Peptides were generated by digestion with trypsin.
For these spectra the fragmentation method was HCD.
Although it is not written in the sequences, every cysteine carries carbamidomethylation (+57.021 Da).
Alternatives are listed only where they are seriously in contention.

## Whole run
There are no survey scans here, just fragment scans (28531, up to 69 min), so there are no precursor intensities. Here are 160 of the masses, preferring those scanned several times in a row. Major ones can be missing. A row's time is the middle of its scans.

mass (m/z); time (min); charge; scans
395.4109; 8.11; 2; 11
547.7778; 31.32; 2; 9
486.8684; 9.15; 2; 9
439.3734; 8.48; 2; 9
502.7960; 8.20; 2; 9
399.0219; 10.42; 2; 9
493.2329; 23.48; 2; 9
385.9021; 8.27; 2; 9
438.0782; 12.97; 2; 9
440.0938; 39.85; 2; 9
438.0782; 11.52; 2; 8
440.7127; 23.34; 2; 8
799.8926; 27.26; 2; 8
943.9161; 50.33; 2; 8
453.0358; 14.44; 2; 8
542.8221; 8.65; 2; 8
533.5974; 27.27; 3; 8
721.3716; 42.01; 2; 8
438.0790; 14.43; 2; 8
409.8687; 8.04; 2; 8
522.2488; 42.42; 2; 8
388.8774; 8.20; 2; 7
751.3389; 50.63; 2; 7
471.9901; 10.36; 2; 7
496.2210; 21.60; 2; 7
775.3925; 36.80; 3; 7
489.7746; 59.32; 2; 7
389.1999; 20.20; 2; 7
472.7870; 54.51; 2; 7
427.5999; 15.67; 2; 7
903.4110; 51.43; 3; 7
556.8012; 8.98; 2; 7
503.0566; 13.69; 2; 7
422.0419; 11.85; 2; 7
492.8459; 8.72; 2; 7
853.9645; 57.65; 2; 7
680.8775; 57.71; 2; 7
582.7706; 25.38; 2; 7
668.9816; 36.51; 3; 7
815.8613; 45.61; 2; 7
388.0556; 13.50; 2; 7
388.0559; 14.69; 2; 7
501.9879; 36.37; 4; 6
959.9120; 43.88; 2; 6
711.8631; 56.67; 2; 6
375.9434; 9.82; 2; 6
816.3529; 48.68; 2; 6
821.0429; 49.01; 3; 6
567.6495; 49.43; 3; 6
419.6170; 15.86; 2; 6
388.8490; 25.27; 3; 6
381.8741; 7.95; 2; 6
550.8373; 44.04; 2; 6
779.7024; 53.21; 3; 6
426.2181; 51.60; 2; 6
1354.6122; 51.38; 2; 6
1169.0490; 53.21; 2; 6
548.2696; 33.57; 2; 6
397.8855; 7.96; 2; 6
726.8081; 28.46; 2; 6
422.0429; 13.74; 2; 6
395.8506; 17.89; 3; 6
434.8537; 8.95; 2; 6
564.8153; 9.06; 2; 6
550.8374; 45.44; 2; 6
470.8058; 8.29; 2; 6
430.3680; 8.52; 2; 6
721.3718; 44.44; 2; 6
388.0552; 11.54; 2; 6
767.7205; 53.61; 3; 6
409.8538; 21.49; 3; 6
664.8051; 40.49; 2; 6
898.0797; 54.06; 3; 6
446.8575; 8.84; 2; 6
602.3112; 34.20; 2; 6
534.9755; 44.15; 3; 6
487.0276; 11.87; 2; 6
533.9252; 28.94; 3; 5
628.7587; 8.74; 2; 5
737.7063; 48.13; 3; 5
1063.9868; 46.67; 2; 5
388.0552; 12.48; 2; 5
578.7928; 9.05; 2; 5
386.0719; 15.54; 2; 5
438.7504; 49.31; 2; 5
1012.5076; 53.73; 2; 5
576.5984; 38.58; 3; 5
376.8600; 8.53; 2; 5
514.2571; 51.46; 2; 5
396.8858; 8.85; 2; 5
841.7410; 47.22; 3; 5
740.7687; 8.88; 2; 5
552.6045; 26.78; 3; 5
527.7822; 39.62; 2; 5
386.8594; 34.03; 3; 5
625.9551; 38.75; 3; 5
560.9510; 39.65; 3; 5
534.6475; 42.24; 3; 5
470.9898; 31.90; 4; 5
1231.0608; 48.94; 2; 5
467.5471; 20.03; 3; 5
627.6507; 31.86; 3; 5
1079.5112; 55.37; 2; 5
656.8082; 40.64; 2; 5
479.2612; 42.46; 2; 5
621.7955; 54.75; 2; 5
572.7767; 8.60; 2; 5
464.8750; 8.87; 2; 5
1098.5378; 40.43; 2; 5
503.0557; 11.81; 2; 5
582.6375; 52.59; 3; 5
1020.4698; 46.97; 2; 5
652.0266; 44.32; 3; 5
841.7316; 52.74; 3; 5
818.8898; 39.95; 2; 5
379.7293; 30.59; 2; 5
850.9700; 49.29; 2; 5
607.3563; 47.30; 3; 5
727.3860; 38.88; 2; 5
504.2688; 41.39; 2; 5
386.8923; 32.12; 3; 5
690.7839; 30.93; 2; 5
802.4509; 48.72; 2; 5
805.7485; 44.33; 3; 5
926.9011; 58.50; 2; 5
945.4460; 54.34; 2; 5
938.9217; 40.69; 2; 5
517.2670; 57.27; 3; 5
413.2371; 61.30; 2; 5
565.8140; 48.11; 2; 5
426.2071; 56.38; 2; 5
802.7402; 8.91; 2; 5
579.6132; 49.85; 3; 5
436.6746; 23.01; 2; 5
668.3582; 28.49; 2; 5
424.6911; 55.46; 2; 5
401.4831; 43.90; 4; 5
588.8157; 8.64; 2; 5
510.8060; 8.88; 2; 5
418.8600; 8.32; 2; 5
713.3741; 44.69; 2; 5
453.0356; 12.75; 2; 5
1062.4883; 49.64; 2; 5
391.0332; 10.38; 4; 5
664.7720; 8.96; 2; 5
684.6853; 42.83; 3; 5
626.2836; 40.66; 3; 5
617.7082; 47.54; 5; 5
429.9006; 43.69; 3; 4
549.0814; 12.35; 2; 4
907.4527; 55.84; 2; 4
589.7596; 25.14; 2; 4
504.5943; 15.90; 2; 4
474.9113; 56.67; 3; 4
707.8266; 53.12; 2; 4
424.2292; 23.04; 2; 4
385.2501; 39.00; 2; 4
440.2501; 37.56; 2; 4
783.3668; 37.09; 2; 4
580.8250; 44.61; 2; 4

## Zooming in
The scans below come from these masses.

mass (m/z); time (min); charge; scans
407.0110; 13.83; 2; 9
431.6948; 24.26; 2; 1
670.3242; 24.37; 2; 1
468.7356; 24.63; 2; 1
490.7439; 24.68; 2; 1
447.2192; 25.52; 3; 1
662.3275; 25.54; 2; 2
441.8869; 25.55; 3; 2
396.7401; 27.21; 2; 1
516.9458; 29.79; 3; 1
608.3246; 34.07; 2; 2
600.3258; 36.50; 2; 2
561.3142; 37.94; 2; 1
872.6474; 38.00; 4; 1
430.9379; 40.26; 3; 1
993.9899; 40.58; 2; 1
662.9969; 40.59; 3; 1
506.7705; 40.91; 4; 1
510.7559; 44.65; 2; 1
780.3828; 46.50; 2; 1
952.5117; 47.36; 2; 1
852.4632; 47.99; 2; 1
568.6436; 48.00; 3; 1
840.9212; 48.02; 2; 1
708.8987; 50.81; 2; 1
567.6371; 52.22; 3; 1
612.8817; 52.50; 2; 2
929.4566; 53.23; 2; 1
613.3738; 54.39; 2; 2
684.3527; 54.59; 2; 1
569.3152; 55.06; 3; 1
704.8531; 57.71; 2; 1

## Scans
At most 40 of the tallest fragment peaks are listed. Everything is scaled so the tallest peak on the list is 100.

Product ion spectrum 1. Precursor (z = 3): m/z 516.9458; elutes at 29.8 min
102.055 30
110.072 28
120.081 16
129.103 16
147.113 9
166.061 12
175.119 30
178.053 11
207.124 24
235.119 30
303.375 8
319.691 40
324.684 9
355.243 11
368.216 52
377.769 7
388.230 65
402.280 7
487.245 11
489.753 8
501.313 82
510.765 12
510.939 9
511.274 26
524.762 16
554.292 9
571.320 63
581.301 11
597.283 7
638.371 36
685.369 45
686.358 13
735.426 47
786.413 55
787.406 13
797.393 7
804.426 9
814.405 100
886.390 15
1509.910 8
Proposed peptides:
1. RVVTDNEPHLAAAR [99%]
Ions assigned:
102.055 30 E immonium
110.072 28 H immonium
120.081 16 b2-NH3²⁺
129.103 16 n/a
147.113 9 n/a
166.061 12 n/a
175.119 30 y1
178.053 11 n/a
207.124 24 PH-CO internal
235.119 30 PH internal
303.375 8 n/a
319.691 40 y6²⁺
324.684 9 n/a
355.243 11 b3
368.216 52 y7²⁺
377.769 7 n/a
388.230 65 y4
402.280 7 n/a
487.245 11 n/a
489.753 8 n/a
501.313 82 y5
510.765 12 n/a
510.939 9 prec-H2O³⁺
511.274 26 prec-NH3³⁺
524.762 16 b9²⁺
554.292 9 b5-NH3
571.320 63 b5
581.301 11 b10²⁺
597.283 7 n/a
638.371 36 y6
685.369 45 b6
686.358 13 n/a
735.426 47 y7
786.413 55 a7
787.406 13 n/a
797.393 7 n/a
804.426 9 n/a
814.405 100 b7
886.390 15 n/a
1509.910 8 n/a

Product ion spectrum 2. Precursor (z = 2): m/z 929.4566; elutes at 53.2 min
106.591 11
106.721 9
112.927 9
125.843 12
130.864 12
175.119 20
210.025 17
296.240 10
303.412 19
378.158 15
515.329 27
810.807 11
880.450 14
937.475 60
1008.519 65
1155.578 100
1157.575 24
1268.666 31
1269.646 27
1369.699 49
Proposed peptides:
1. STDGQTLFAGYSDNIIR [99%]
Ions assigned:
106.591 11 n/a
106.721 9 n/a
112.927 9 n/a
125.843 12 n/a
130.864 12 n/a
175.119 20 y1
210.025 17 n/a
296.240 10 n/a
303.412 19 n/a
378.158 15 n/a
515.329 27 y4
810.807 11 n/a
880.450 14 y7
937.475 60 y8
1008.519 65 y9
1155.578 100 y10
1157.575 24 n/a
1268.666 31 y11
1269.646 27 n/a
1369.699 49 y12

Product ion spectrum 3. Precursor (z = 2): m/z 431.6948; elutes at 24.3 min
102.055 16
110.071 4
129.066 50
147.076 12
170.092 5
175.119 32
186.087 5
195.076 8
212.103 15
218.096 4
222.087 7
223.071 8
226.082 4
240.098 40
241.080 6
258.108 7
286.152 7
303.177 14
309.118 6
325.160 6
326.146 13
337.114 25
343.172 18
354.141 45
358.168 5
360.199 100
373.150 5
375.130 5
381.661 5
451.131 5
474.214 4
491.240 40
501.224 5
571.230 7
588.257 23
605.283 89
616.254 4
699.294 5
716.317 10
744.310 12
Proposed peptides:
1. EQNMGQR [95%]
Ions assigned:
102.055 16 a1
110.071 4 n/a
129.066 50 n/a
147.076 12 n/a
170.092 5 n/a
175.119 32 y1
186.087 5 GQ internal
195.076 8 n/a
212.103 15 n/a
218.096 4 n/a
222.087 7 n/a
223.071 8 n/a
226.082 4 n/a
240.098 40 b2-H2O
241.080 6 b2-NH3
258.108 7 b2
286.152 7 y2-NH3
303.177 14 y2
309.118 6 n/a
325.160 6 n/a
326.146 13 n/a
337.114 25 n/a
343.172 18 y3-NH3
354.141 45 b3-H2O
358.168 5 n/a
360.199 100 y3
373.150 5 n/a
375.130 5 n/a
381.661 5 n/a
451.131 5 n/a
474.214 4 y4-NH3
491.240 40 y4
501.224 5 n/a
571.230 7 n/a
588.257 23 y5-NH3
605.283 89 y5
616.254 4 n/a
699.294 5 n/a
716.317 10 y6-NH3
744.310 12 n/a

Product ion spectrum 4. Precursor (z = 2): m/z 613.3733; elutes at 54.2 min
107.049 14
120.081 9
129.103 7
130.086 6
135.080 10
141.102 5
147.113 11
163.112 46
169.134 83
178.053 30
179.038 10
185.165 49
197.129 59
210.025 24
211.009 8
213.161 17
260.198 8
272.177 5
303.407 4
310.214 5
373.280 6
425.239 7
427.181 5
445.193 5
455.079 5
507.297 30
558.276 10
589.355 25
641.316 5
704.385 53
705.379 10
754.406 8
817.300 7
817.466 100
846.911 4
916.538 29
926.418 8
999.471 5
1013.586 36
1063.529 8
Proposed peptides:
1. VLPVIN(deam)SELLK [99%]
Ions assigned:
107.049 14 n/a
120.081 9 n/a
129.103 7 y1-H2O
130.086 6 y1-NH3
135.080 10 n/a
141.102 5 n/a
147.113 11 y1
163.112 46 n/a
169.134 83 PV-CO internal
178.053 30 n/a
179.038 10 n/a
185.165 49 a2
197.129 59 PV internal
210.025 24 n/a
211.009 8 n/a
213.161 17 b2
260.198 8 y2
272.177 5 n/a
303.407 4 n/a
310.214 5 b3
373.280 6 y3
425.239 7 PVIN(deam) internal
427.181 5 n/a
445.193 5 IN(deam)SE internal
455.079 5 n/a
507.297 30 y9²⁺
558.276 10 n/a
589.355 25 y5
641.316 5 PVIN(deam)SE internal
704.385 53 y6
705.379 10 n/a
754.406 8 n/a
817.300 7 n/a
817.466 100 y7
846.911 4 n/a
916.538 29 y8
926.418 8 n/a
999.471 5 n/a
1013.586 36 y9
1063.529 8 n/a

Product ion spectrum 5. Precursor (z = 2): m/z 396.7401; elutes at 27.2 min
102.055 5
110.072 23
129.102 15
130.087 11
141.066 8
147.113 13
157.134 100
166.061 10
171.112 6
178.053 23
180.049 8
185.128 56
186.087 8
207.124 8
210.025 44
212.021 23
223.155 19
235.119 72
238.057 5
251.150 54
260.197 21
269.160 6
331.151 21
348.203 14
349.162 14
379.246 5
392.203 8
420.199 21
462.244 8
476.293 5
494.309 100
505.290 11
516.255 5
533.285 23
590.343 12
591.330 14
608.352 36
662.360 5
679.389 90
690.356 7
Proposed peptides:
1. LANPHLK [90%]
Ions assigned:
102.055 5 n/a
110.072 23 H immonium
129.102 15 y1-H2O
130.087 11 y1-NH3
141.066 8 n/a
147.113 13 y1
157.134 100 a2
166.061 10 n/a
171.112 6 n/a
178.053 23 n/a
180.049 8 n/a
185.128 56 b2
186.087 8 AN internal
207.124 8 PH-CO internal
210.025 44 n/a
212.021 23 n/a
223.155 19 HL-CO internal
235.119 72 PH internal
238.057 5 n/a
251.150 54 HL internal
260.197 21 y2
269.160 6 n/a
331.151 21 n/a
348.203 14 PHL internal
349.162 14 NPH internal
379.246 5 y3-H2O
392.203 8 n/a
420.199 21 ANPH internal
462.244 8 NPHL internal
476.293 5 n/a
494.309 100 y4
505.290 11 a5
516.255 5 b5-NH3
533.285 23 b5
590.343 12 n/a
591.330 14 y5-NH3
608.352 36 y5
662.360 5 y6-NH3
679.389 90 y6
690.356 7 n/a

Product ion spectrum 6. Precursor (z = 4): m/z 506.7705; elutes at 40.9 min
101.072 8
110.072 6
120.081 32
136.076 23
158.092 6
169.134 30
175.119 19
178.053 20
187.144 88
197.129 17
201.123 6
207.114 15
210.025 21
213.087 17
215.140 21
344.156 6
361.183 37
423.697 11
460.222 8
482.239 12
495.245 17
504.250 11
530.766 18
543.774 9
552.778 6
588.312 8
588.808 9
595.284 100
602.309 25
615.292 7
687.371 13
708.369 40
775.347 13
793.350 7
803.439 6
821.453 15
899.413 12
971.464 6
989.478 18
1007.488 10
Proposed peptides:
1. TIAGSHTHTTPVLLSFGER [90%]
Ions assigned:
101.072 8 n/a
110.072 6 H immonium
120.081 32 F immonium
136.076 23 n/a
158.092 6 y1-NH3
169.134 30 n/a
175.119 19 y1
178.053 20 n/a
187.144 88 a2
197.129 17 b2-H2O
201.123 6 LS internal
207.114 15 n/a
210.025 21 n/a
213.087 17 n/a
215.140 21 b2
344.156 6 y3-NH3
361.183 37 y3
423.697 11 n/a
460.222 8 n/a
482.239 12 n/a
495.245 17 b10-H2O²⁺
504.250 11 b10²⁺
530.766 18 n/a
543.774 9 b11-H2O²⁺
552.778 6 b11²⁺
588.312 8 n/a
588.808 9 n/a
595.284 100 y5
602.309 25 b12²⁺
615.292 7 n/a
687.371 13 n/a
708.369 40 y6
775.347 13 n/a
793.350 7 n/a
803.439 6 y7-H2O
821.453 15 y7
899.413 12 n/a
971.464 6 n/a
989.478 18 b10-H2O
1007.488 10 b10

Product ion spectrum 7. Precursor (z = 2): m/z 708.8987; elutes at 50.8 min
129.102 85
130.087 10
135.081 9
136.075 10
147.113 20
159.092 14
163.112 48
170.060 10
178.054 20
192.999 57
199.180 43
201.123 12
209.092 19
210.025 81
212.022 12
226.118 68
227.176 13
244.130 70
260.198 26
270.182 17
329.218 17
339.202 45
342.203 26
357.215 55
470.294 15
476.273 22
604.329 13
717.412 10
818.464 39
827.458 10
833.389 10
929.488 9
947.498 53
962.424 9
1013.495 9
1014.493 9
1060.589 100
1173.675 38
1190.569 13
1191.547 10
Proposed peptides:
1. DKILETLQSELK [99%]
Ions assigned:
129.102 85 y1-H2O
130.087 10 y1-NH3
135.081 9 n/a
136.075 10 n/a
147.113 20 y1
159.092 14 n/a
163.112 48 n/a
170.060 10 n/a
178.054 20 n/a
192.999 57 n/a
199.180 43 IL-CO internal
201.123 12 n/a
209.092 19 n/a
210.025 81 n/a
212.022 12 n/a
226.118 68 b2-H2O
227.176 13 IL internal
244.130 70 b2
260.198 26 y2
270.182 17 n/a
329.218 17 a3
339.202 45 b3-H2O
342.203 26 n/a
357.215 55 b3
470.294 15 b4
476.273 22 y4
604.329 13 y5
717.412 10 y6
818.464 39 y7
827.458 10 n/a
833.389 10 n/a
929.488 9 y8-H2O
947.498 53 y8
962.424 9 n/a
1013.495 9 n/a
1014.493 9 n/a
1060.589 100 y9
1173.675 38 y10
1190.569 13 n/a
1191.547 10 n/a

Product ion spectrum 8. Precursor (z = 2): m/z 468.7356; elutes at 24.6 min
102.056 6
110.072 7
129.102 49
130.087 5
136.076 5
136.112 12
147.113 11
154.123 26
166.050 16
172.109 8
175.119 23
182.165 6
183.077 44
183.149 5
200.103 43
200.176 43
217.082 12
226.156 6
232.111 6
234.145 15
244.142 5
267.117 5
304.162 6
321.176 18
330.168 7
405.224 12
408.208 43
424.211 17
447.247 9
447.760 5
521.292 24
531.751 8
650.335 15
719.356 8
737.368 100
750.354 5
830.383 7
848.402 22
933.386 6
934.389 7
Proposed peptides:
1. AQSEISSSK [99%]
Ions assigned:
102.056 6 E immonium
110.072 7 n/a
129.102 49 y1-H2O
130.087 5 y1-NH3
136.076 5 n/a
136.112 12 n/a
147.113 11 y1
154.123 26 n/a
166.050 16 n/a
172.109 8 a2
175.119 23 n/a
182.165 6 n/a
183.077 44 b2-NH3
183.149 5 n/a
200.103 43 b2
200.176 43 n/a
217.082 12 SE internal
226.156 6 n/a
232.111 6 n/a
234.145 15 y2
244.142 5 n/a
267.117 5 n/a
304.162 6 n/a
321.176 18 y3
330.168 7 SEI internal
405.224 12 n/a
408.208 43 y4
424.211 17 y8-H2O²⁺
447.247 9 n/a
447.760 5 n/a
521.292 24 y5
531.751 8 n/a
650.335 15 y6
719.356 8 y7-H2O
737.368 100 y7
750.354 5 n/a
830.383 7 n/a
848.402 22 y8-NH3
933.386 6 n/a
934.389 7 n/a

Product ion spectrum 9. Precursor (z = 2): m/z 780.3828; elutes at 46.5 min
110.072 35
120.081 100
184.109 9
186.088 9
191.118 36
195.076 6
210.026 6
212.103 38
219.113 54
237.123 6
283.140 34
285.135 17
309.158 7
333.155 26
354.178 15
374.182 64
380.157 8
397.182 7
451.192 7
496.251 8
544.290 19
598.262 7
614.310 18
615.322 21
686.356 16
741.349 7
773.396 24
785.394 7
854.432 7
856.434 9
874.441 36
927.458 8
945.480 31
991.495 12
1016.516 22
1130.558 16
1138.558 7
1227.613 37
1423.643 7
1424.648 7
Proposed peptides:
1. FANPNAATSAAGIHFA [99%]
Ions assigned:
110.072 35 H immonium
120.081 100 F immonium
184.109 9 NP-CO internal
186.088 9 AN internal
191.118 36 a2
195.076 6 n/a
210.026 6 n/a
212.103 38 NP internal
219.113 54 b2
237.123 6 y2
283.140 34 ANP internal
285.135 17 HF internal
309.158 7 n/a
333.155 26 b3
354.178 15 PNAA internal
374.182 64 y3
380.157 8 n/a
397.182 7 ANPN internal
451.192 7 n/a
496.251 8 n/a
544.290 19 y5
598.262 7 b6-NH3
614.310 18 y13²⁺
615.322 21 y6
686.356 16 y7
741.349 7 n/a
773.396 24 y8
785.394 7 n/a
854.432 7 n/a
856.434 9 y9-H2O
874.441 36 y9
927.458 8 n/a
945.480 31 y10
991.495 12 n/a
1016.516 22 y11
1130.558 16 y12
1138.558 7 n/a
1227.613 37 y13
1423.643 7 n/a
1424.648 7 n/a

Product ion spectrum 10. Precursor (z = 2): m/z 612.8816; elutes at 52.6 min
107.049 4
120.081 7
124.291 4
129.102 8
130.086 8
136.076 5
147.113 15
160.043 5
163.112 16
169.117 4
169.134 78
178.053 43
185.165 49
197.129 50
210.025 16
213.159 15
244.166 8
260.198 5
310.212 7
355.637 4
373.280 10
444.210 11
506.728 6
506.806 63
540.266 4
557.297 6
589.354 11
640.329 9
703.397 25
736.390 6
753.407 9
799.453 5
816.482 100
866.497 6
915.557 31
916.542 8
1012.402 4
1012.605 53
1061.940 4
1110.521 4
Compared with scan 4, the neutral mass is about 0.98 Da lighter. Recurring here: that scan's b2, b3, y1, y2, y3 and y5. Moved by the same mass, divided by the ion's charge: that scan's y6 to 703.397, y7 to 816.482, y8 to 915.557, y9 to 1012.605, y9²⁺ to 506.806.
Proposed peptides:
1. VLPVINSELLK [99%]
Ions assigned:
107.049 4 n/a
120.081 7 n/a
124.291 4 n/a
129.102 8 y1-H2O
130.086 8 y1-NH3
136.076 5 n/a
147.113 15 y1
160.043 5 n/a
163.112 16 n/a
169.117 4 n/a
169.134 78 PV-CO internal
178.053 43 n/a
185.165 49 a2
197.129 50 PV internal
210.025 16 n/a
213.159 15 b2
244.166 8 n/a
260.198 5 y2
310.212 7 b3
355.637 4 n/a
373.280 10 y3
444.210 11 INSE internal
506.728 6 n/a
506.806 63 y9²⁺
540.266 4 n/a
557.297 6 n/a
589.354 11 y5
640.329 9 PVINSE internal
703.397 25 y6
736.390 6 n/a
753.407 9 n/a
799.453 5 y7-NH3
816.482 100 y7
866.497 6 n/a
915.557 31 y8
916.542 8 n/a
1012.402 4 n/a
1012.605 53 y9
1061.940 4 n/a
1110.521 4 n/a

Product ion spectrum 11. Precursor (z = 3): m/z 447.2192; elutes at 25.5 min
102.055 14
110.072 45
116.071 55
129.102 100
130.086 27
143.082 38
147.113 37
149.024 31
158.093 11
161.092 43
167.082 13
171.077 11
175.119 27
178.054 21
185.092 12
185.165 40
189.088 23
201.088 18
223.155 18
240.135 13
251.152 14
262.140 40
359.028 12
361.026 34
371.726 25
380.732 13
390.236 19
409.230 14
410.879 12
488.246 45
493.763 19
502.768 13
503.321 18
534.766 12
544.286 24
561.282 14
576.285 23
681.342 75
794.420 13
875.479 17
Proposed peptides:
1. STM(ox)EDEKLKDK [99%]
Ions assigned:
102.055 14 E immonium
110.072 45 n/a
116.071 55 n/a
129.102 100 y1-H2O
130.086 27 y1-NH3
143.082 38 n/a
147.113 37 y1
149.024 31 n/a
158.093 11 n/a
161.092 43 a2
167.082 13 n/a
171.077 11 b2-H2O
175.119 27 n/a
178.054 21 n/a
185.092 12 n/a
185.165 40 n/a
189.088 23 b2
201.088 18 n/a
223.155 18 n/a
240.135 13 n/a
251.152 14 n/a
262.140 40 y2
359.028 12 n/a
361.026 34 n/a
371.726 25 y6-H2O²⁺
380.732 13 y6²⁺
390.236 19 y3
409.230 14 n/a
410.879 12 n/a
488.246 45 n/a
493.763 19 y8-H2O²⁺
502.768 13 y8²⁺
503.321 18 y4
534.766 12 n/a
544.286 24 y9-CH4SO²⁺
561.282 14 n/a
576.285 23 y9²⁺
681.342 75 n/a
794.420 13 n/a
875.479 17 y7

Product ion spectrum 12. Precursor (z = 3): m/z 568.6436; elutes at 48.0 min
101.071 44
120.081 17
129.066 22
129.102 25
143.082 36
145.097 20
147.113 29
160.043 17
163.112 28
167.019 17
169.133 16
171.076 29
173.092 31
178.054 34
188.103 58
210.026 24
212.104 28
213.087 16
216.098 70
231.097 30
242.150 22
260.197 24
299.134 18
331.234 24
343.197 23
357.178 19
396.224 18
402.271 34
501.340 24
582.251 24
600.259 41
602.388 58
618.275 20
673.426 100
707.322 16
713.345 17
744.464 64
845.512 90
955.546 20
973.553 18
Proposed peptides:
1. NTTATELQTAATVAALK [99%]
Ions assigned:
101.071 44 Q immonium
120.081 17 n/a
129.066 22 n/a
129.102 25 y1-H2O
143.082 36 AA internal
145.097 20 TA-CO internal
147.113 29 y1
160.043 17 n/a
163.112 28 n/a
167.019 17 n/a
169.133 16 n/a
171.076 29 n/a
173.092 31 TA internal
178.054 34 n/a
188.103 58 a2
210.026 24 n/a
212.104 28 n/a
213.087 16 TE-H2O internal
216.098 70 b2
231.097 30 TE internal
242.150 22 LQ internal
260.197 24 y2
299.134 18 b3-H2O
331.234 24 y3
343.197 23 LQT internal
357.178 19 n/a
396.224 18 n/a
402.271 34 y4
501.340 24 y5
582.251 24 n/a
600.259 41 b6-H2O
602.388 58 y6
618.275 20 b6
673.426 100 y7
707.322 16 n/a
713.345 17 b7-H2O
744.464 64 y8
845.512 90 y9
955.546 20 n/a
973.553 18 n/a

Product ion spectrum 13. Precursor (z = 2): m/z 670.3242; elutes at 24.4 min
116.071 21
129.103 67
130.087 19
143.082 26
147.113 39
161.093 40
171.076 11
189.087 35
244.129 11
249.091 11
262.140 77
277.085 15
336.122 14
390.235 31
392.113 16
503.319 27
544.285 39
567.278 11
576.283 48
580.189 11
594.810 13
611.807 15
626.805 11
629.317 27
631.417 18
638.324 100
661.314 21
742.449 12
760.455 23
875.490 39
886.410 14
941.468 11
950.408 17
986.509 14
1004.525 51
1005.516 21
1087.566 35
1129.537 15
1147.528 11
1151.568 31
Same neutral mass as scan 11, at another charge. Shared peaks include that scan's b2, y1, y2, y3, y4, y7 and y9²⁺.
Proposed peptides:
1. STM(ox)EDEKLKDK [99%]
Ions assigned:
116.071 21 n/a
129.103 67 y1-H2O
130.087 19 y1-NH3
143.082 26 n/a
147.113 39 y1
161.093 40 a2
171.076 11 b2-H2O
189.087 35 b2
244.129 11 y2-H2O
249.091 11 TM(ox) internal
262.140 77 y2
277.085 15 M(ox)E internal
336.122 14 b3
390.235 31 y3
392.113 16 M(ox)ED internal
503.319 27 y4
544.285 39 y9-CH4SO²⁺
567.278 11 y9-H2O²⁺
576.283 48 y9²⁺
580.189 11 b5
594.810 13 y10-CH4SO²⁺
611.807 15 n/a
626.805 11 y10²⁺
629.317 27 n/a
631.417 18 y5
638.324 100 prec-CH4SO²⁺
661.314 21 prec-H2O²⁺
742.449 12 y6-H2O
760.455 23 y6
875.490 39 y7
886.410 14 b8-CH4SO
941.468 11 n/a
950.408 17 b8
986.509 14 y8-H2O
1004.525 51 y8
1005.516 21 n/a
1087.566 35 y9-CH4SO
1129.537 15 b10-CH4SO
1147.528 11 n/a
1151.568 31 y9

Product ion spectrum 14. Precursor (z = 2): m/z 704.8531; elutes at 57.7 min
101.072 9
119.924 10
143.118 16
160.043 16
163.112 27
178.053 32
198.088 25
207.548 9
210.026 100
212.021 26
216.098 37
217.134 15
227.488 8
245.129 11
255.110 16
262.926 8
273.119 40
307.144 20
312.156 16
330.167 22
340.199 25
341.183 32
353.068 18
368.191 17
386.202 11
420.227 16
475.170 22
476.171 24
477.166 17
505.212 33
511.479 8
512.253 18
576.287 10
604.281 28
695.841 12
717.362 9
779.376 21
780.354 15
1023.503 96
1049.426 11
Proposed peptides:
1. QSGIPFMEVLCK [99%]
Ions assigned:
101.072 9 a1
119.924 10 n/a
143.118 16 n/a
160.043 16 n/a
163.112 27 n/a
178.053 32 n/a
198.088 25 b2-H2O
207.548 9 n/a
210.026 100 n/a
212.021 26 n/a
216.098 37 b2
217.134 15 n/a
227.488 8 n/a
245.129 11 n/a
255.110 16 b3-H2O
262.926 8 n/a
273.119 40 b3
307.144 20 y2
312.156 16 n/a
330.167 22 n/a
340.199 25 n/a
341.183 32 n/a
353.068 18 n/a
368.191 17 b4-H2O
386.202 11 b4
420.227 16 y3
475.170 22 n/a
476.171 24 n/a
477.166 17 n/a
505.212 33 PFME internal
511.479 8 n/a
512.253 18 y8²⁺
576.287 10 n/a
604.281 28 PFMEV internal
695.841 12 prec-H2O²⁺
717.362 9 PFMEVL internal
779.376 21 y6
780.354 15 n/a
1023.503 96 y8
1049.426 11 n/a

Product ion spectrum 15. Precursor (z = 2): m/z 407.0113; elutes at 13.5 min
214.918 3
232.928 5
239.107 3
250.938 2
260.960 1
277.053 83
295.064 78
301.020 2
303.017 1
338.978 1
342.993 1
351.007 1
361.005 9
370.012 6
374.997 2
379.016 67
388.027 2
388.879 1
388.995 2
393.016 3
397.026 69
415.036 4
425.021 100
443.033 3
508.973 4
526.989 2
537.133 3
Proposed peptides: no confident match

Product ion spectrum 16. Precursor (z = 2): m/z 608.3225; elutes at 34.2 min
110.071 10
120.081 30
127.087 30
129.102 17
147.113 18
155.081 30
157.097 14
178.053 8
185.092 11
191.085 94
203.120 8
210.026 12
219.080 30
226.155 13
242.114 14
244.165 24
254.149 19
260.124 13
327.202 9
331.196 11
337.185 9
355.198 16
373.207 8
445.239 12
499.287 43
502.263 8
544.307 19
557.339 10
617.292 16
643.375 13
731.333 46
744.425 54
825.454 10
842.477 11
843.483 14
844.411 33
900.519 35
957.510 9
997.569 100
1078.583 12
Proposed peptides:
1. M(ox)APGVTVVNSPK [99%]
Ions assigned:
110.071 10 n/a
120.081 30 n/a
127.087 30 n/a
129.102 17 y1-H2O
147.113 18 y1
155.081 30 b2-CH4SO
157.097 14 GV internal
178.053 8 n/a
185.092 11 SP internal
191.085 94 a2
203.120 8 n/a
210.026 12 n/a
219.080 30 b2
226.155 13 y2-H2O
242.114 14 n/a
244.165 24 y2
254.149 19 PGV internal
260.124 13 n/a
327.202 9 n/a
331.196 11 y3
337.185 9 n/a
355.198 16 PGVT internal
373.207 8 n/a
445.239 12 y4
499.287 43 y10²⁺
502.263 8 n/a
544.307 19 y5
557.339 10 n/a
617.292 16 n/a
643.375 13 y6
731.333 46 n/a
744.425 54 y7
825.454 10 n/a
842.477 11 n/a
843.483 14 y8
844.411 33 n/a
900.519 35 y9
957.510 9 n/a
997.569 100 y10
1078.583 12 n/a

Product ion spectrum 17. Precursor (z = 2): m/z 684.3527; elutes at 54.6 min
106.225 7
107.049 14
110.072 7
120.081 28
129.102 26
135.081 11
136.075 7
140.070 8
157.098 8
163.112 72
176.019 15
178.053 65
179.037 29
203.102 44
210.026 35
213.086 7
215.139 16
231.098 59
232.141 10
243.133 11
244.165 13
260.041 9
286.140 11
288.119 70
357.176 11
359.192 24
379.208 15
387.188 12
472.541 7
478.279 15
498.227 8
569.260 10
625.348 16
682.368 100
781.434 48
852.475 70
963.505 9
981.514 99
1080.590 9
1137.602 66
Proposed peptides:
1. TEGVEAVGFVFGR [99%]
Ions assigned:
106.225 7 n/a
107.049 14 n/a
110.072 7 n/a
120.081 28 F immonium
129.102 26 GV-CO internal
135.081 11 n/a
136.075 7 n/a
140.070 8 n/a
157.098 8 GV internal
163.112 72 n/a
176.019 15 n/a
178.053 65 n/a
179.037 29 n/a
203.102 44 a2
210.026 35 n/a
213.086 7 b2-H2O
215.139 16 n/a
231.098 59 b2
232.141 10 y2
243.133 11 n/a
244.165 13 n/a
260.041 9 n/a
286.140 11 EGV internal
288.119 70 b3
357.176 11 GVEA internal
359.192 24 a4
379.208 15 y3
387.188 12 b4
472.541 7 n/a
478.279 15 y4
498.227 8 b5-H2O
569.260 10 b6-H2O
625.348 16 y5
682.368 100 y6
781.434 48 y7
852.475 70 y8
963.505 9 y9-H2O
981.514 99 y9
1080.590 9 y10
1137.602 66 y11

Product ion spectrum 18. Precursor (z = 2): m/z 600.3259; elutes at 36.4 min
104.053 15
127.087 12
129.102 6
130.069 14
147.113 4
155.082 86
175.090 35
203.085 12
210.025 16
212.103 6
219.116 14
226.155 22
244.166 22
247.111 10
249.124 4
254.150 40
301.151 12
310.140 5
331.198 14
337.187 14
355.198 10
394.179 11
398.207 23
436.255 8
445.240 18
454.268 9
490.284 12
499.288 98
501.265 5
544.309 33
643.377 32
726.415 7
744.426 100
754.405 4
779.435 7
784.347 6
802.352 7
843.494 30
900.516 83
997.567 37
Compared with scan 16, the neutral mass is about 15.99 Da lighter. Recurring here: scan 16's y4, y5, y6, y7, y8, y9, y10 and y10²⁺. Moved by the same mass: that scan's b2 to 203.085.
Proposed peptides:
1. MAPGVTVVNSPK [99%]
Ions assigned:
104.053 15 M immonium
127.087 12 PG-CO internal
129.102 6 y1-H2O
130.069 14 n/a
147.113 4 y1
155.082 86 PG internal
175.090 35 a2
203.085 12 b2
210.025 16 n/a
212.103 6 n/a
219.116 14 n/a
226.155 22 y2-H2O
244.166 22 y2
247.111 10 n/a
249.124 4 n/a
254.150 40 PGV internal
301.151 12 VNS internal
310.140 5 n/a
331.198 14 y3
337.187 14 n/a
355.198 10 PGVT internal
394.179 11 n/a
398.207 23 VNSP internal
436.255 8 n/a
445.240 18 y4
454.268 9 PGVTV internal
490.284 12 y10-H2O²⁺
499.288 98 y10²⁺
501.265 5 n/a
544.309 33 y5
643.377 32 y6
726.415 7 y7-H2O
744.426 100 y7
754.405 4 n/a
779.435 7 n/a
784.347 6 n/a
802.352 7 n/a
843.494 30 y8
900.516 83 y9
997.567 37 y10

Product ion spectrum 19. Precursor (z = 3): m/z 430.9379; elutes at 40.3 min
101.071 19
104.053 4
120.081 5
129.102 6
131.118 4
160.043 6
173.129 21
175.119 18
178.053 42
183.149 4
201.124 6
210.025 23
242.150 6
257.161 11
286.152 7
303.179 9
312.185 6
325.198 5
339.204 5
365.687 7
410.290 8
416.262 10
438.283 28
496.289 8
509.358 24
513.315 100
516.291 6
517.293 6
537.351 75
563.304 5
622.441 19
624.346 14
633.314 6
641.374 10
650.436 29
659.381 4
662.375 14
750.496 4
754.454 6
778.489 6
Proposed peptides:
1. RPALVLQPLQR [99%]
Ions assigned:
101.071 19 Q immonium
104.053 4 n/a
120.081 5 n/a
129.102 6 n/a
131.118 4 n/a
160.043 6 n/a
173.129 21 n/a
175.119 18 y1
178.053 42 n/a
183.149 4 n/a
201.124 6 n/a
210.025 23 n/a
242.150 6 LQ internal
257.161 11 y4²⁺
286.152 7 y2-NH3
303.179 9 y2
312.185 6 n/a
325.198 5 b3
339.204 5 LQP internal
365.687 7 n/a
410.290 8 a4
416.262 10 y3
438.283 28 b4
496.289 8 y4-NH3
509.358 24 a5
513.315 100 y4
516.291 6 n/a
517.293 6 n/a
537.351 75 b5
563.304 5 n/a
622.441 19 a6
624.346 14 y5-NH3
633.314 6 n/a
641.374 10 y5
650.436 29 b6
659.381 4 n/a
662.375 14 n/a
750.496 4 a7
754.454 6 y6
778.489 6 b7

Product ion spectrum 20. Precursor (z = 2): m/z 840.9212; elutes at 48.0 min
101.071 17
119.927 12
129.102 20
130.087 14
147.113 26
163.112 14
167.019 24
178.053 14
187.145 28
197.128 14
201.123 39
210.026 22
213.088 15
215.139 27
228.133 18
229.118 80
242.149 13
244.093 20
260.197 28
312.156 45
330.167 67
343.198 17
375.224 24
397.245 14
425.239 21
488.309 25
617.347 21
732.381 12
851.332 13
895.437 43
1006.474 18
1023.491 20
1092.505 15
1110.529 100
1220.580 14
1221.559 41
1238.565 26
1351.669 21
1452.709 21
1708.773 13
Proposed peptides:
1. VETLQSQYDELDLK [99%]
Ions assigned:
101.071 17 Q immonium
119.927 12 n/a
129.102 20 y1-H2O
130.087 14 y1-NH3
147.113 26 y1
163.112 14 n/a
167.019 24 n/a
178.053 14 n/a
187.145 28 TL-CO internal
197.128 14 TL-H2O internal
201.123 39 a2
210.026 22 n/a
213.088 15 n/a
215.139 27 TL internal
228.133 18 n/a
229.118 80 b2
242.149 13 LQ internal
244.093 20 n/a
260.197 28 y2
312.156 45 b3-H2O
330.167 67 b3
343.198 17 TLQ internal
375.224 24 y3
397.245 14 n/a
425.239 21 b4-H2O
488.309 25 y4
617.347 21 y5
732.381 12 y6
851.332 13 n/a
895.437 43 y7
1006.474 18 y8-NH3
1023.491 20 y8
1092.505 15 y9-H2O
1110.529 100 y9
1220.580 14 y10-H2O
1221.559 41 y10-NH3
1238.565 26 n/a
1351.669 21 y11
1452.709 21 y12
1708.773 13 n/a

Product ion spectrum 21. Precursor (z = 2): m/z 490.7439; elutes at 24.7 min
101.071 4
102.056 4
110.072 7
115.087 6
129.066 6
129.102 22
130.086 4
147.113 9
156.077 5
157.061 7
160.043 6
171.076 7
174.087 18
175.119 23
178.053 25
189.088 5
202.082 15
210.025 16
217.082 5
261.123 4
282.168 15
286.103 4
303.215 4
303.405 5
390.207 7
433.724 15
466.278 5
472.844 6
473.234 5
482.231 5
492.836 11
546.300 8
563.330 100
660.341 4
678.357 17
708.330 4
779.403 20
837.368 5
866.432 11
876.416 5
Proposed peptides:
1. NSTDPYKR [99%]
Ions assigned:
101.071 4 n/a
102.056 4 n/a
110.072 7 n/a
115.087 6 n/a
129.066 6 n/a
129.102 22 n/a
130.086 4 n/a
147.113 9 n/a
156.077 5 n/a
157.061 7 n/a
160.043 6 n/a
171.076 7 ST-H2O internal
174.087 18 a2
175.119 23 y1
178.053 25 n/a
189.088 5 ST internal
202.082 15 b2
210.025 16 n/a
217.082 5 TD internal
261.123 4 PY internal
282.168 15 y4²⁺
286.103 4 b3-NH3
303.215 4 y2
303.405 5 n/a
390.207 7 y6²⁺
433.724 15 y7²⁺
466.278 5 y3
472.844 6 n/a
473.234 5 n/a
482.231 5 prec-NH3²⁺
492.836 11 n/a
546.300 8 y4-NH3
563.330 100 y4
660.341 4 y5-H2O
678.357 17 y5
708.330 4 n/a
779.403 20 y6
837.368 5 n/a
866.432 11 y7
876.416 5 n/a

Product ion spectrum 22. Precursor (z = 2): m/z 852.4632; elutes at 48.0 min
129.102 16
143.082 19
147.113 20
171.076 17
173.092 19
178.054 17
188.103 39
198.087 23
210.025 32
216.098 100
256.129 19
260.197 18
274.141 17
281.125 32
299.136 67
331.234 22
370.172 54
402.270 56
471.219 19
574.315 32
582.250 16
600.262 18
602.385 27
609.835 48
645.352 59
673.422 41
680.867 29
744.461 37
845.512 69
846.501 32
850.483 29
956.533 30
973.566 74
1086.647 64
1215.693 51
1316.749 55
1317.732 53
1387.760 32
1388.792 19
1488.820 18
The same neutral mass as scan 12, at another charge and at about the same time. Recurring here: scan 12's y1, y2, y3, y4, y6, y7, y8 and y9.
Proposed peptides:
1. NTTATELQTAATVAALK [99%]
Ions assigned:
129.102 16 y1-H2O
143.082 19 AA internal
147.113 20 y1
171.076 17 n/a
173.092 19 TA internal
178.054 17 n/a
188.103 39 a2
198.087 23 b2-H2O
210.025 32 n/a
216.098 100 b2
256.129 19 TTA-H2O internal
260.197 18 y2
274.141 17 TTA internal
281.125 32 n/a
299.136 67 b3-H2O
331.234 22 y3
370.172 54 b4-H2O
402.270 56 y4
471.219 19 b5-H2O
574.315 32 n/a
582.250 16 n/a
600.262 18 b6-H2O
602.385 27 y6
609.835 48 n/a
645.352 59 n/a
673.422 41 y7
680.867 29 n/a
744.461 37 y8
845.512 69 y9
846.501 32 n/a
850.483 29 n/a
956.533 30 y10-NH3
973.566 74 y10
1086.647 64 y11
1215.693 51 y12
1316.749 55 y13
1317.732 53 n/a
1387.760 32 n/a
1388.792 19 n/a
1488.820 18 y15

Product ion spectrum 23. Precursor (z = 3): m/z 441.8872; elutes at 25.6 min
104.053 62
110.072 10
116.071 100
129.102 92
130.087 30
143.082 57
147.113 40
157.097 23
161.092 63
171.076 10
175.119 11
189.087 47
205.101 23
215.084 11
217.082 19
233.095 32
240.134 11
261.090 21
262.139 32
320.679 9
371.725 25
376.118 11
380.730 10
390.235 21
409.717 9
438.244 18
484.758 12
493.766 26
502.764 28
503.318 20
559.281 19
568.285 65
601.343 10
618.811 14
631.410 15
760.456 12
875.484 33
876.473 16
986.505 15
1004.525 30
Relative to scan 13, this peptide measures about 15.99 Da lighter. Recurring here: scan 13's y1, y2, y3, y4, y5, y6, y7 and y8. Shifted by that mass, divided by the ion's charge: scan 13's y9²⁺ to 568.285, y10²⁺ to 618.811.
Proposed peptides:
1. STMEDEKLKDK [99%]
Ions assigned:
104.053 62 M immonium
110.072 10 n/a
116.071 100 n/a
129.102 92 y1-H2O
130.087 30 y1-NH3
143.082 57 n/a
147.113 40 y1
157.097 23 n/a
161.092 63 a2
171.076 10 b2-H2O
175.119 11 n/a
189.087 47 b2
205.101 23 TM-CO internal
215.084 11 TM-H2O internal
217.082 19 n/a
233.095 32 TM internal
240.134 11 n/a
261.090 21 ME internal
262.139 32 y2
320.679 9 n/a
371.725 25 y6-H2O²⁺
376.118 11 MED internal
380.730 10 y6²⁺
390.235 21 y3
409.717 9 n/a
438.244 18 y7²⁺
484.758 12 n/a
493.766 26 n/a
502.764 28 y8²⁺
503.318 20 y4
559.281 19 y9-H2O²⁺
568.285 65 y9²⁺
601.343 10 n/a
618.811 14 y10²⁺
631.410 15 y5
760.456 12 y6
875.484 33 y7
876.473 16 n/a
986.505 15 y8-H2O
1004.525 30 y8

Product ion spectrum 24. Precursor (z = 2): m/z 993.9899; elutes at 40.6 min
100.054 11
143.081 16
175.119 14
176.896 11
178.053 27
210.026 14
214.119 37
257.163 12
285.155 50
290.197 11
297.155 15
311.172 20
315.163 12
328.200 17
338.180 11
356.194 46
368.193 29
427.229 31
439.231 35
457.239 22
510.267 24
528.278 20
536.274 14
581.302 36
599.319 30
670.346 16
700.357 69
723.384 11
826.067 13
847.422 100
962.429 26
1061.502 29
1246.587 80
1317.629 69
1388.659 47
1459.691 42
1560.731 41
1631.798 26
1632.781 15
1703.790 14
Proposed peptides:
1. AAAAAATAAAGQVDFPGAHYR [99%]
Ions assigned:
100.054 11 n/a
143.081 16 b2
175.119 14 y1
176.896 11 n/a
178.053 27 n/a
210.026 14 n/a
214.119 37 b3
257.163 12 n/a
285.155 50 b4
290.197 11 n/a
297.155 15 n/a
311.172 20 n/a
315.163 12 AAAT internal
328.200 17 a5
338.180 11 y2
356.194 46 b5
368.193 29 n/a
427.229 31 b6
439.231 35 n/a
457.239 22 n/a
510.267 24 b7-H2O
528.278 20 b7
536.274 14 n/a
581.302 36 b8-H2O
599.319 30 b8
670.346 16 b9
700.357 69 y6
723.384 11 b10-H2O
826.067 13 n/a
847.422 100 y7
962.429 26 y8
1061.502 29 y9
1246.587 80 y11
1317.629 69 y12
1388.659 47 y13
1459.691 42 y14
1560.731 41 y15
1631.798 26 y16
1632.781 15 b19-NH3
1703.790 14 n/a

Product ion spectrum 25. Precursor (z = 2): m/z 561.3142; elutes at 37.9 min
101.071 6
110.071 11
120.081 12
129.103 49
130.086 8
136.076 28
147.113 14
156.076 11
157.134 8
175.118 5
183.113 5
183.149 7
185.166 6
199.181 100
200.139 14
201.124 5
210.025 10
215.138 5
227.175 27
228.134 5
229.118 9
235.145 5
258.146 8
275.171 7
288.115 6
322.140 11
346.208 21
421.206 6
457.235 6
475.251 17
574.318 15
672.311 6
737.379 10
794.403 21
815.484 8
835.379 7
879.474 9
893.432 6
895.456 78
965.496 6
Proposed peptides:
1. LITGYVEAQK [99%]
Ions assigned:
101.071 6 Q immonium
110.071 11 n/a
120.081 12 n/a
129.103 49 y1-H2O
130.086 8 y1-NH3
136.076 28 Y immonium
147.113 14 y1
156.076 11 n/a
157.134 8 n/a
175.118 5 n/a
183.113 5 n/a
183.149 7 n/a
185.166 6 n/a
199.181 100 a2
200.139 14 n/a
201.124 5 VE-CO internal
210.025 10 n/a
215.138 5 IT internal
227.175 27 b2
228.134 5 n/a
229.118 9 VE internal
235.145 5 n/a
258.146 8 y2-NH3
275.171 7 y2
288.115 6 n/a
322.140 11 TGY internal
346.208 21 y3
421.206 6 TGYV internal
457.235 6 y4-H2O
475.251 17 y4
574.318 15 y5
672.311 6 n/a
737.379 10 y6
794.403 21 y7
815.484 8 n/a
835.379 7 n/a
879.474 9 n/a
893.432 6 n/a
895.456 78 y8
965.496 6 n/a

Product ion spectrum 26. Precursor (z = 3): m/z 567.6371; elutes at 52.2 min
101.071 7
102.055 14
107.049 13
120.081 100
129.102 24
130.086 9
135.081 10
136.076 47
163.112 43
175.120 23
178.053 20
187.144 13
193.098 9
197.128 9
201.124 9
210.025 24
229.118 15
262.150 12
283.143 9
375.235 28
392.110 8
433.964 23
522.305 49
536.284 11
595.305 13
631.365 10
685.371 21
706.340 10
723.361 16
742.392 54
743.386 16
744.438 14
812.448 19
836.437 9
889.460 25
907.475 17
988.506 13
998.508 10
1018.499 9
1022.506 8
Proposed peptides:
1. IKLEQAEFGYFLSR [99%]
Ions assigned:
101.071 7 Q immonium
102.055 14 E immonium
107.049 13 n/a
120.081 100 F immonium
129.102 24 n/a
130.086 9 n/a
135.081 10 n/a
136.076 47 Y immonium
163.112 43 n/a
175.120 23 y1
178.053 20 n/a
187.144 13 n/a
193.098 9 n/a
197.128 9 n/a
201.124 9 LS internal
210.025 24 n/a
229.118 15 n/a
262.150 12 y2
283.143 9 n/a
375.235 28 y3
392.110 8 n/a
433.964 23 n/a
522.305 49 y4
536.284 11 n/a
595.305 13 n/a
631.365 10 n/a
685.371 21 y5
706.340 10 n/a
723.361 16 n/a
742.392 54 y6
743.386 16 n/a
744.438 14 n/a
812.448 19 b7
836.437 9 n/a
889.460 25 y7
907.475 17 n/a
988.506 13 n/a
998.508 10 n/a
1018.499 9 y8
1022.506 8 n/a

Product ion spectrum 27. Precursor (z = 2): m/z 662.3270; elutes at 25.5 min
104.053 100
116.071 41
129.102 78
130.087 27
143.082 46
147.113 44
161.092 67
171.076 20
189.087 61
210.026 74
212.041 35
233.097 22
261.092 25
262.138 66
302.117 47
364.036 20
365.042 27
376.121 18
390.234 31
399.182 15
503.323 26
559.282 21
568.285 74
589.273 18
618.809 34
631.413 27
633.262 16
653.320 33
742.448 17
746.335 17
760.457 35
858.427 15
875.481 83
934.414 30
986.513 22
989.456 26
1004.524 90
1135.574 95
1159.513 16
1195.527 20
Same neutral mass as scan 23, at another charge and at about the same time. The peaks in common include that scan's y3, y4, y5, y6, y7, y8, y9²⁺ and y10²⁺.
Proposed peptides:
1. STMEDEKLKDK [99%]
Ions assigned:
104.053 100 M immonium
116.071 41 n/a
129.102 78 y1-H2O
130.087 27 y1-NH3
143.082 46 n/a
147.113 44 y1
161.092 67 a2
171.076 20 b2-H2O
189.087 61 b2
210.026 74 n/a
212.041 35 n/a
233.097 22 TM internal
261.092 25 ME internal
262.138 66 y2
302.117 47 b3-H2O
364.036 20 n/a
365.042 27 n/a
376.121 18 n/a
390.234 31 y3
399.182 15 n/a
503.323 26 y4
559.282 21 y9-H2O²⁺
568.285 74 y9²⁺
589.273 18 b10²⁺
618.809 34 y10²⁺
631.413 27 y5
633.262 16 n/a
653.320 33 prec-H2O²⁺
742.448 17 y6-H2O
746.335 17 n/a
760.457 35 y6
858.427 15 n/a
875.481 83 y7
934.414 30 b8
986.513 22 y8-H2O
989.456 26 n/a
1004.524 90 y8
1135.574 95 y9
1159.513 16 n/a
1195.527 20 n/a

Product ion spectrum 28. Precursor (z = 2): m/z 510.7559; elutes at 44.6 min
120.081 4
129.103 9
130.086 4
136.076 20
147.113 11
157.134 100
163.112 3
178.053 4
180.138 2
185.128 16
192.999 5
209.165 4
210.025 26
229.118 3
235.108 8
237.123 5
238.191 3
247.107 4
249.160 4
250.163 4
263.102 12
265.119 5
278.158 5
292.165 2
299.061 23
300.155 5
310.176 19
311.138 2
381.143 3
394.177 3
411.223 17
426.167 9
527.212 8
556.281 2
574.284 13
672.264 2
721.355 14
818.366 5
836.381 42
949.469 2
Proposed peptides:
1. AIDFYTYK [99%]
Ions assigned:
120.081 4 F immonium
129.103 9 y1-H2O
130.086 4 y1-NH3
136.076 20 Y immonium
147.113 11 y1
157.134 100 a2
163.112 3 n/a
178.053 4 n/a
180.138 2 n/a
185.128 16 b2
192.999 5 n/a
209.165 4 n/a
210.025 26 n/a
229.118 3 ID internal
235.108 8 DF-CO internal
237.123 5 YT-CO internal
238.191 3 n/a
247.107 4 YT-H2O internal
249.160 4 n/a
250.163 4 n/a
263.102 12 DF internal
265.119 5 YT internal
278.158 5 n/a
292.165 2 y2-H2O
299.061 23 n/a
300.155 5 b3
310.176 19 y2
311.138 2 FY internal
381.143 3 n/a
394.177 3 n/a
411.223 17 y3
426.167 9 DFY internal
527.212 8 DFYT internal
556.281 2 y4-H2O
574.284 13 y4
672.264 2 n/a
721.355 14 y5
818.366 5 y6-H2O
836.381 42 y6
949.469 2 y7

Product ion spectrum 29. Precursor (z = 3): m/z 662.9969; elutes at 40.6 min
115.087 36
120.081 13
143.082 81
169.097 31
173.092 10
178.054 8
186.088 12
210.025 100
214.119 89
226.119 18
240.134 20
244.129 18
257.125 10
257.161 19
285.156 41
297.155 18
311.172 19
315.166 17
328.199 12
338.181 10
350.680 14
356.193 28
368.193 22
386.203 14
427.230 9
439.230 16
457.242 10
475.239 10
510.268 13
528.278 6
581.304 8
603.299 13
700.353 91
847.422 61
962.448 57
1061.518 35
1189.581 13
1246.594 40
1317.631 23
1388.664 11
The same neutral mass as scan 24, at another charge and at about the same time. Shared peaks include scan 24's y2, y6, y7, y8, y9, y11, y12 and y13.
Proposed peptides:
1. AAAAAATAAAGQVDFPGAHYR [99%]
Ions assigned:
115.087 36 a2
120.081 13 F immonium
143.082 81 b2
169.097 31 n/a
173.092 10 AT internal
178.054 8 n/a
186.088 12 GQ internal
210.025 100 n/a
214.119 89 b3
226.119 18 PGA internal
240.134 20 n/a
244.129 18 AAT internal
257.125 10 AGQ internal
257.161 19 a4
285.156 41 b4
297.155 18 n/a
311.172 19 n/a
315.166 17 AAAT internal
328.199 12 a5
338.181 10 y2
350.680 14 y6²⁺
356.193 28 b5
368.193 22 n/a
386.203 14 n/a
427.230 9 b6
439.230 16 n/a
457.242 10 n/a
475.239 10 y3
510.268 13 b7-H2O
528.278 6 b7
581.304 8 b8-H2O
603.299 13 y5
700.353 91 y6
847.422 61 y7
962.448 57 y8
1061.518 35 y9
1189.581 13 y10
1246.594 40 y11
1317.631 23 y12
1388.664 11 y13

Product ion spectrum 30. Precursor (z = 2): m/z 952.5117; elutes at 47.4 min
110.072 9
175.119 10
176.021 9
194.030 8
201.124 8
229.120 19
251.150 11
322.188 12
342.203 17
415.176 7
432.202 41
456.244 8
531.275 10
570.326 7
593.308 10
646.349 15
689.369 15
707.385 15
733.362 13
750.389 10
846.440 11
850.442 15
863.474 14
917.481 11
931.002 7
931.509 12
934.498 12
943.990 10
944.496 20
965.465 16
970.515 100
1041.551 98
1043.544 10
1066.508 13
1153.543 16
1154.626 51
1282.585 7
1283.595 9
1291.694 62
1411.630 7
Proposed peptides:
1. DLINR(cit)HIAPGTALVPCR [90%]
Ions assigned:
110.072 9 H immonium
175.119 10 y1
176.021 9 n/a
194.030 8 n/a
201.124 8 a2
229.120 19 b2
251.150 11 HI internal
322.188 12 HIA internal
342.203 17 b3
415.176 7 y3-NH3
432.202 41 y3
456.244 8 b4
531.275 10 y4
570.326 7 n/a
593.308 10 n/a
646.349 15 y12²⁺
689.369 15 n/a
707.385 15 n/a
733.362 13 b6-NH3
750.389 10 b6
846.440 11 b7-NH3
850.442 15 n/a
863.474 14 b7
917.481 11 b8-NH3
931.002 7 n/a
931.509 12 n/a
934.498 12 n/a
943.990 10 prec-NH3²⁺
944.496 20 prec-NH3²⁺+i
965.465 16 n/a
970.515 100 y9
1041.551 98 y10
1043.544 10 n/a
1066.508 13 n/a
1153.543 16 n/a
1154.626 51 y11
1282.585 7 n/a
1283.595 9 n/a
1291.694 62 y12
1411.630 7 n/a

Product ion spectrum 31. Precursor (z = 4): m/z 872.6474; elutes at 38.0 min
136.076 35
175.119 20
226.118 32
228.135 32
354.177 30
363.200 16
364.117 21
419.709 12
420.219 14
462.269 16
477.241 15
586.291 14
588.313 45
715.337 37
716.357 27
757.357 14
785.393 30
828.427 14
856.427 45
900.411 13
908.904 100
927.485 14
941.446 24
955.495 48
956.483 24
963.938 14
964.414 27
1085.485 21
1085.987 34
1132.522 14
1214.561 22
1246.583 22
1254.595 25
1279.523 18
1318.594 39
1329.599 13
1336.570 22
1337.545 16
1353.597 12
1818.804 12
Proposed peptides:
1. RPSNNTSVVTM(ox)DPQQPGDFADCISNQHTAQR [90%]
Ions assigned:
136.076 35 n/a
175.119 20 y1
226.118 32 n/a
228.135 32 n/a
354.177 30 PQQ internal
363.200 16 n/a
364.117 21 TM(ox)D internal
419.709 12 b8-H2O²⁺
420.219 14 n/a
462.269 16 n/a
477.241 15 n/a
586.291 14 n/a
588.313 45 n/a
715.337 37 n/a
716.357 27 n/a
757.357 14 b7
785.393 30 n/a
828.427 14 a8
856.427 45 b8
900.411 13 n/a
908.904 100 y16²⁺
927.485 14 n/a
941.446 24 y8
955.495 48 b9
956.483 24 n/a
963.938 14 y17-H2O²⁺
964.414 27 y17-NH3²⁺
1085.485 21 y19²⁺
1085.987 34 y19²⁺+i
1132.522 14 n/a
1214.561 22 y10
1246.583 22 n/a
1254.595 25 n/a
1279.523 18 n/a
1318.594 39 b12
1329.599 13 y11
1336.570 22 n/a
1337.545 16 n/a
1353.597 12 n/a
1818.804 12 n/a

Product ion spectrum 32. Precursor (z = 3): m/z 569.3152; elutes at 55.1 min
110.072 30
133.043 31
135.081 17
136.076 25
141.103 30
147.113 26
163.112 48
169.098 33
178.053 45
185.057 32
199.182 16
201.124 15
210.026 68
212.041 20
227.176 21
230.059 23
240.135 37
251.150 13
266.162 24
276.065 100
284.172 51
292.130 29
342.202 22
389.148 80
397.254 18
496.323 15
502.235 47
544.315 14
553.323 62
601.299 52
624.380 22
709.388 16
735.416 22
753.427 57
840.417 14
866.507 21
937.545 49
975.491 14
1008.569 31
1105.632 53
Proposed peptides:
1. CDILVPAAIEQVIHK [99%]
Ions assigned:
110.072 30 H immonium
133.043 31 a1
135.081 17 n/a
136.076 25 n/a
141.103 30 PA-CO internal
147.113 26 y1
163.112 48 n/a
169.098 33 PA internal
178.053 45 n/a
185.057 32 n/a
199.182 16 IL-CO internal
201.124 15 n/a
210.026 68 n/a
212.041 20 n/a
227.176 21 IL internal
230.059 23 n/a
240.135 37 PAA internal
251.150 13 IH internal
266.162 24 y2-H2O
276.065 100 b2
284.172 51 y2
292.130 29 n/a
342.202 22 DIL internal
389.148 80 b3
397.254 18 y3
496.323 15 y4
502.235 47 b4
544.315 14 y10-H2O²⁺
553.323 62 y10²⁺
601.299 52 b5
624.380 22 y5
709.388 16 n/a
735.416 22 y6-H2O
753.427 57 y6
840.417 14 b8
866.507 21 y7
937.545 49 y8
975.491 14 n/a
1008.569 31 y9
1105.632 53 y10

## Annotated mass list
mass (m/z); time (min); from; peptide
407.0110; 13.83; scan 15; no label
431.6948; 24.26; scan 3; EQNMGQR
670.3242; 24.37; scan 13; STM(ox)EDEKLKDK
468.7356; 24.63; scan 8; AQSEISSSK
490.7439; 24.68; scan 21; NSTDPYKR
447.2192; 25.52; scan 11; STM(ox)EDEKLKDK
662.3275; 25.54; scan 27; STMEDEKLKDK
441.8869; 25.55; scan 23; STMEDEKLKDK
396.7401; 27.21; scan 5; LANPHLK
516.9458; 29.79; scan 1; RVVTDNEPHLAAAR
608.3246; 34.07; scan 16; M(ox)APGVTVVNSPK
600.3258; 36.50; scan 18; MAPGVTVVNSPK
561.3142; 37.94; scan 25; LITGYVEAQK
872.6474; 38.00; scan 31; RPSNNTSVVTM(ox)DPQQPGDFADCISNQHTAQR
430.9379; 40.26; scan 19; RPALVLQPLQR
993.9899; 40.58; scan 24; AAAAAATAAAGQVDFPGAHYR
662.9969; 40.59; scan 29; AAAAAATAAAGQVDFPGAHYR
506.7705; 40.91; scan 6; TIAGSHTHTTPVLLSFGER
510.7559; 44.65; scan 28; AIDFYTYK
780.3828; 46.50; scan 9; FANPNAATSAAGIHFA
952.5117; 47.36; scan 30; DLINR(cit)HIAPGTALVPCR
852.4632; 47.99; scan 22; NTTATELQTAATVAALK
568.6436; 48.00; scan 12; NTTATELQTAATVAALK
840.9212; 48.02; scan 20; VETLQSQYDELDLK
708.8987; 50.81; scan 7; DKILETLQSELK
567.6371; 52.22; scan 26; IKLEQAEFGYFLSR
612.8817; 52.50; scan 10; VLPVINSELLK
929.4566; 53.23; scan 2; STDGQTLFAGYSDNIIR
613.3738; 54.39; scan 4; VLPVIN(deam)SELLK
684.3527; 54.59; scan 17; TEGVEAVGFVFGR
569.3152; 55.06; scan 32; CDILVPAAIEQVIHK
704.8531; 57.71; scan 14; QSGIPFMEVLCK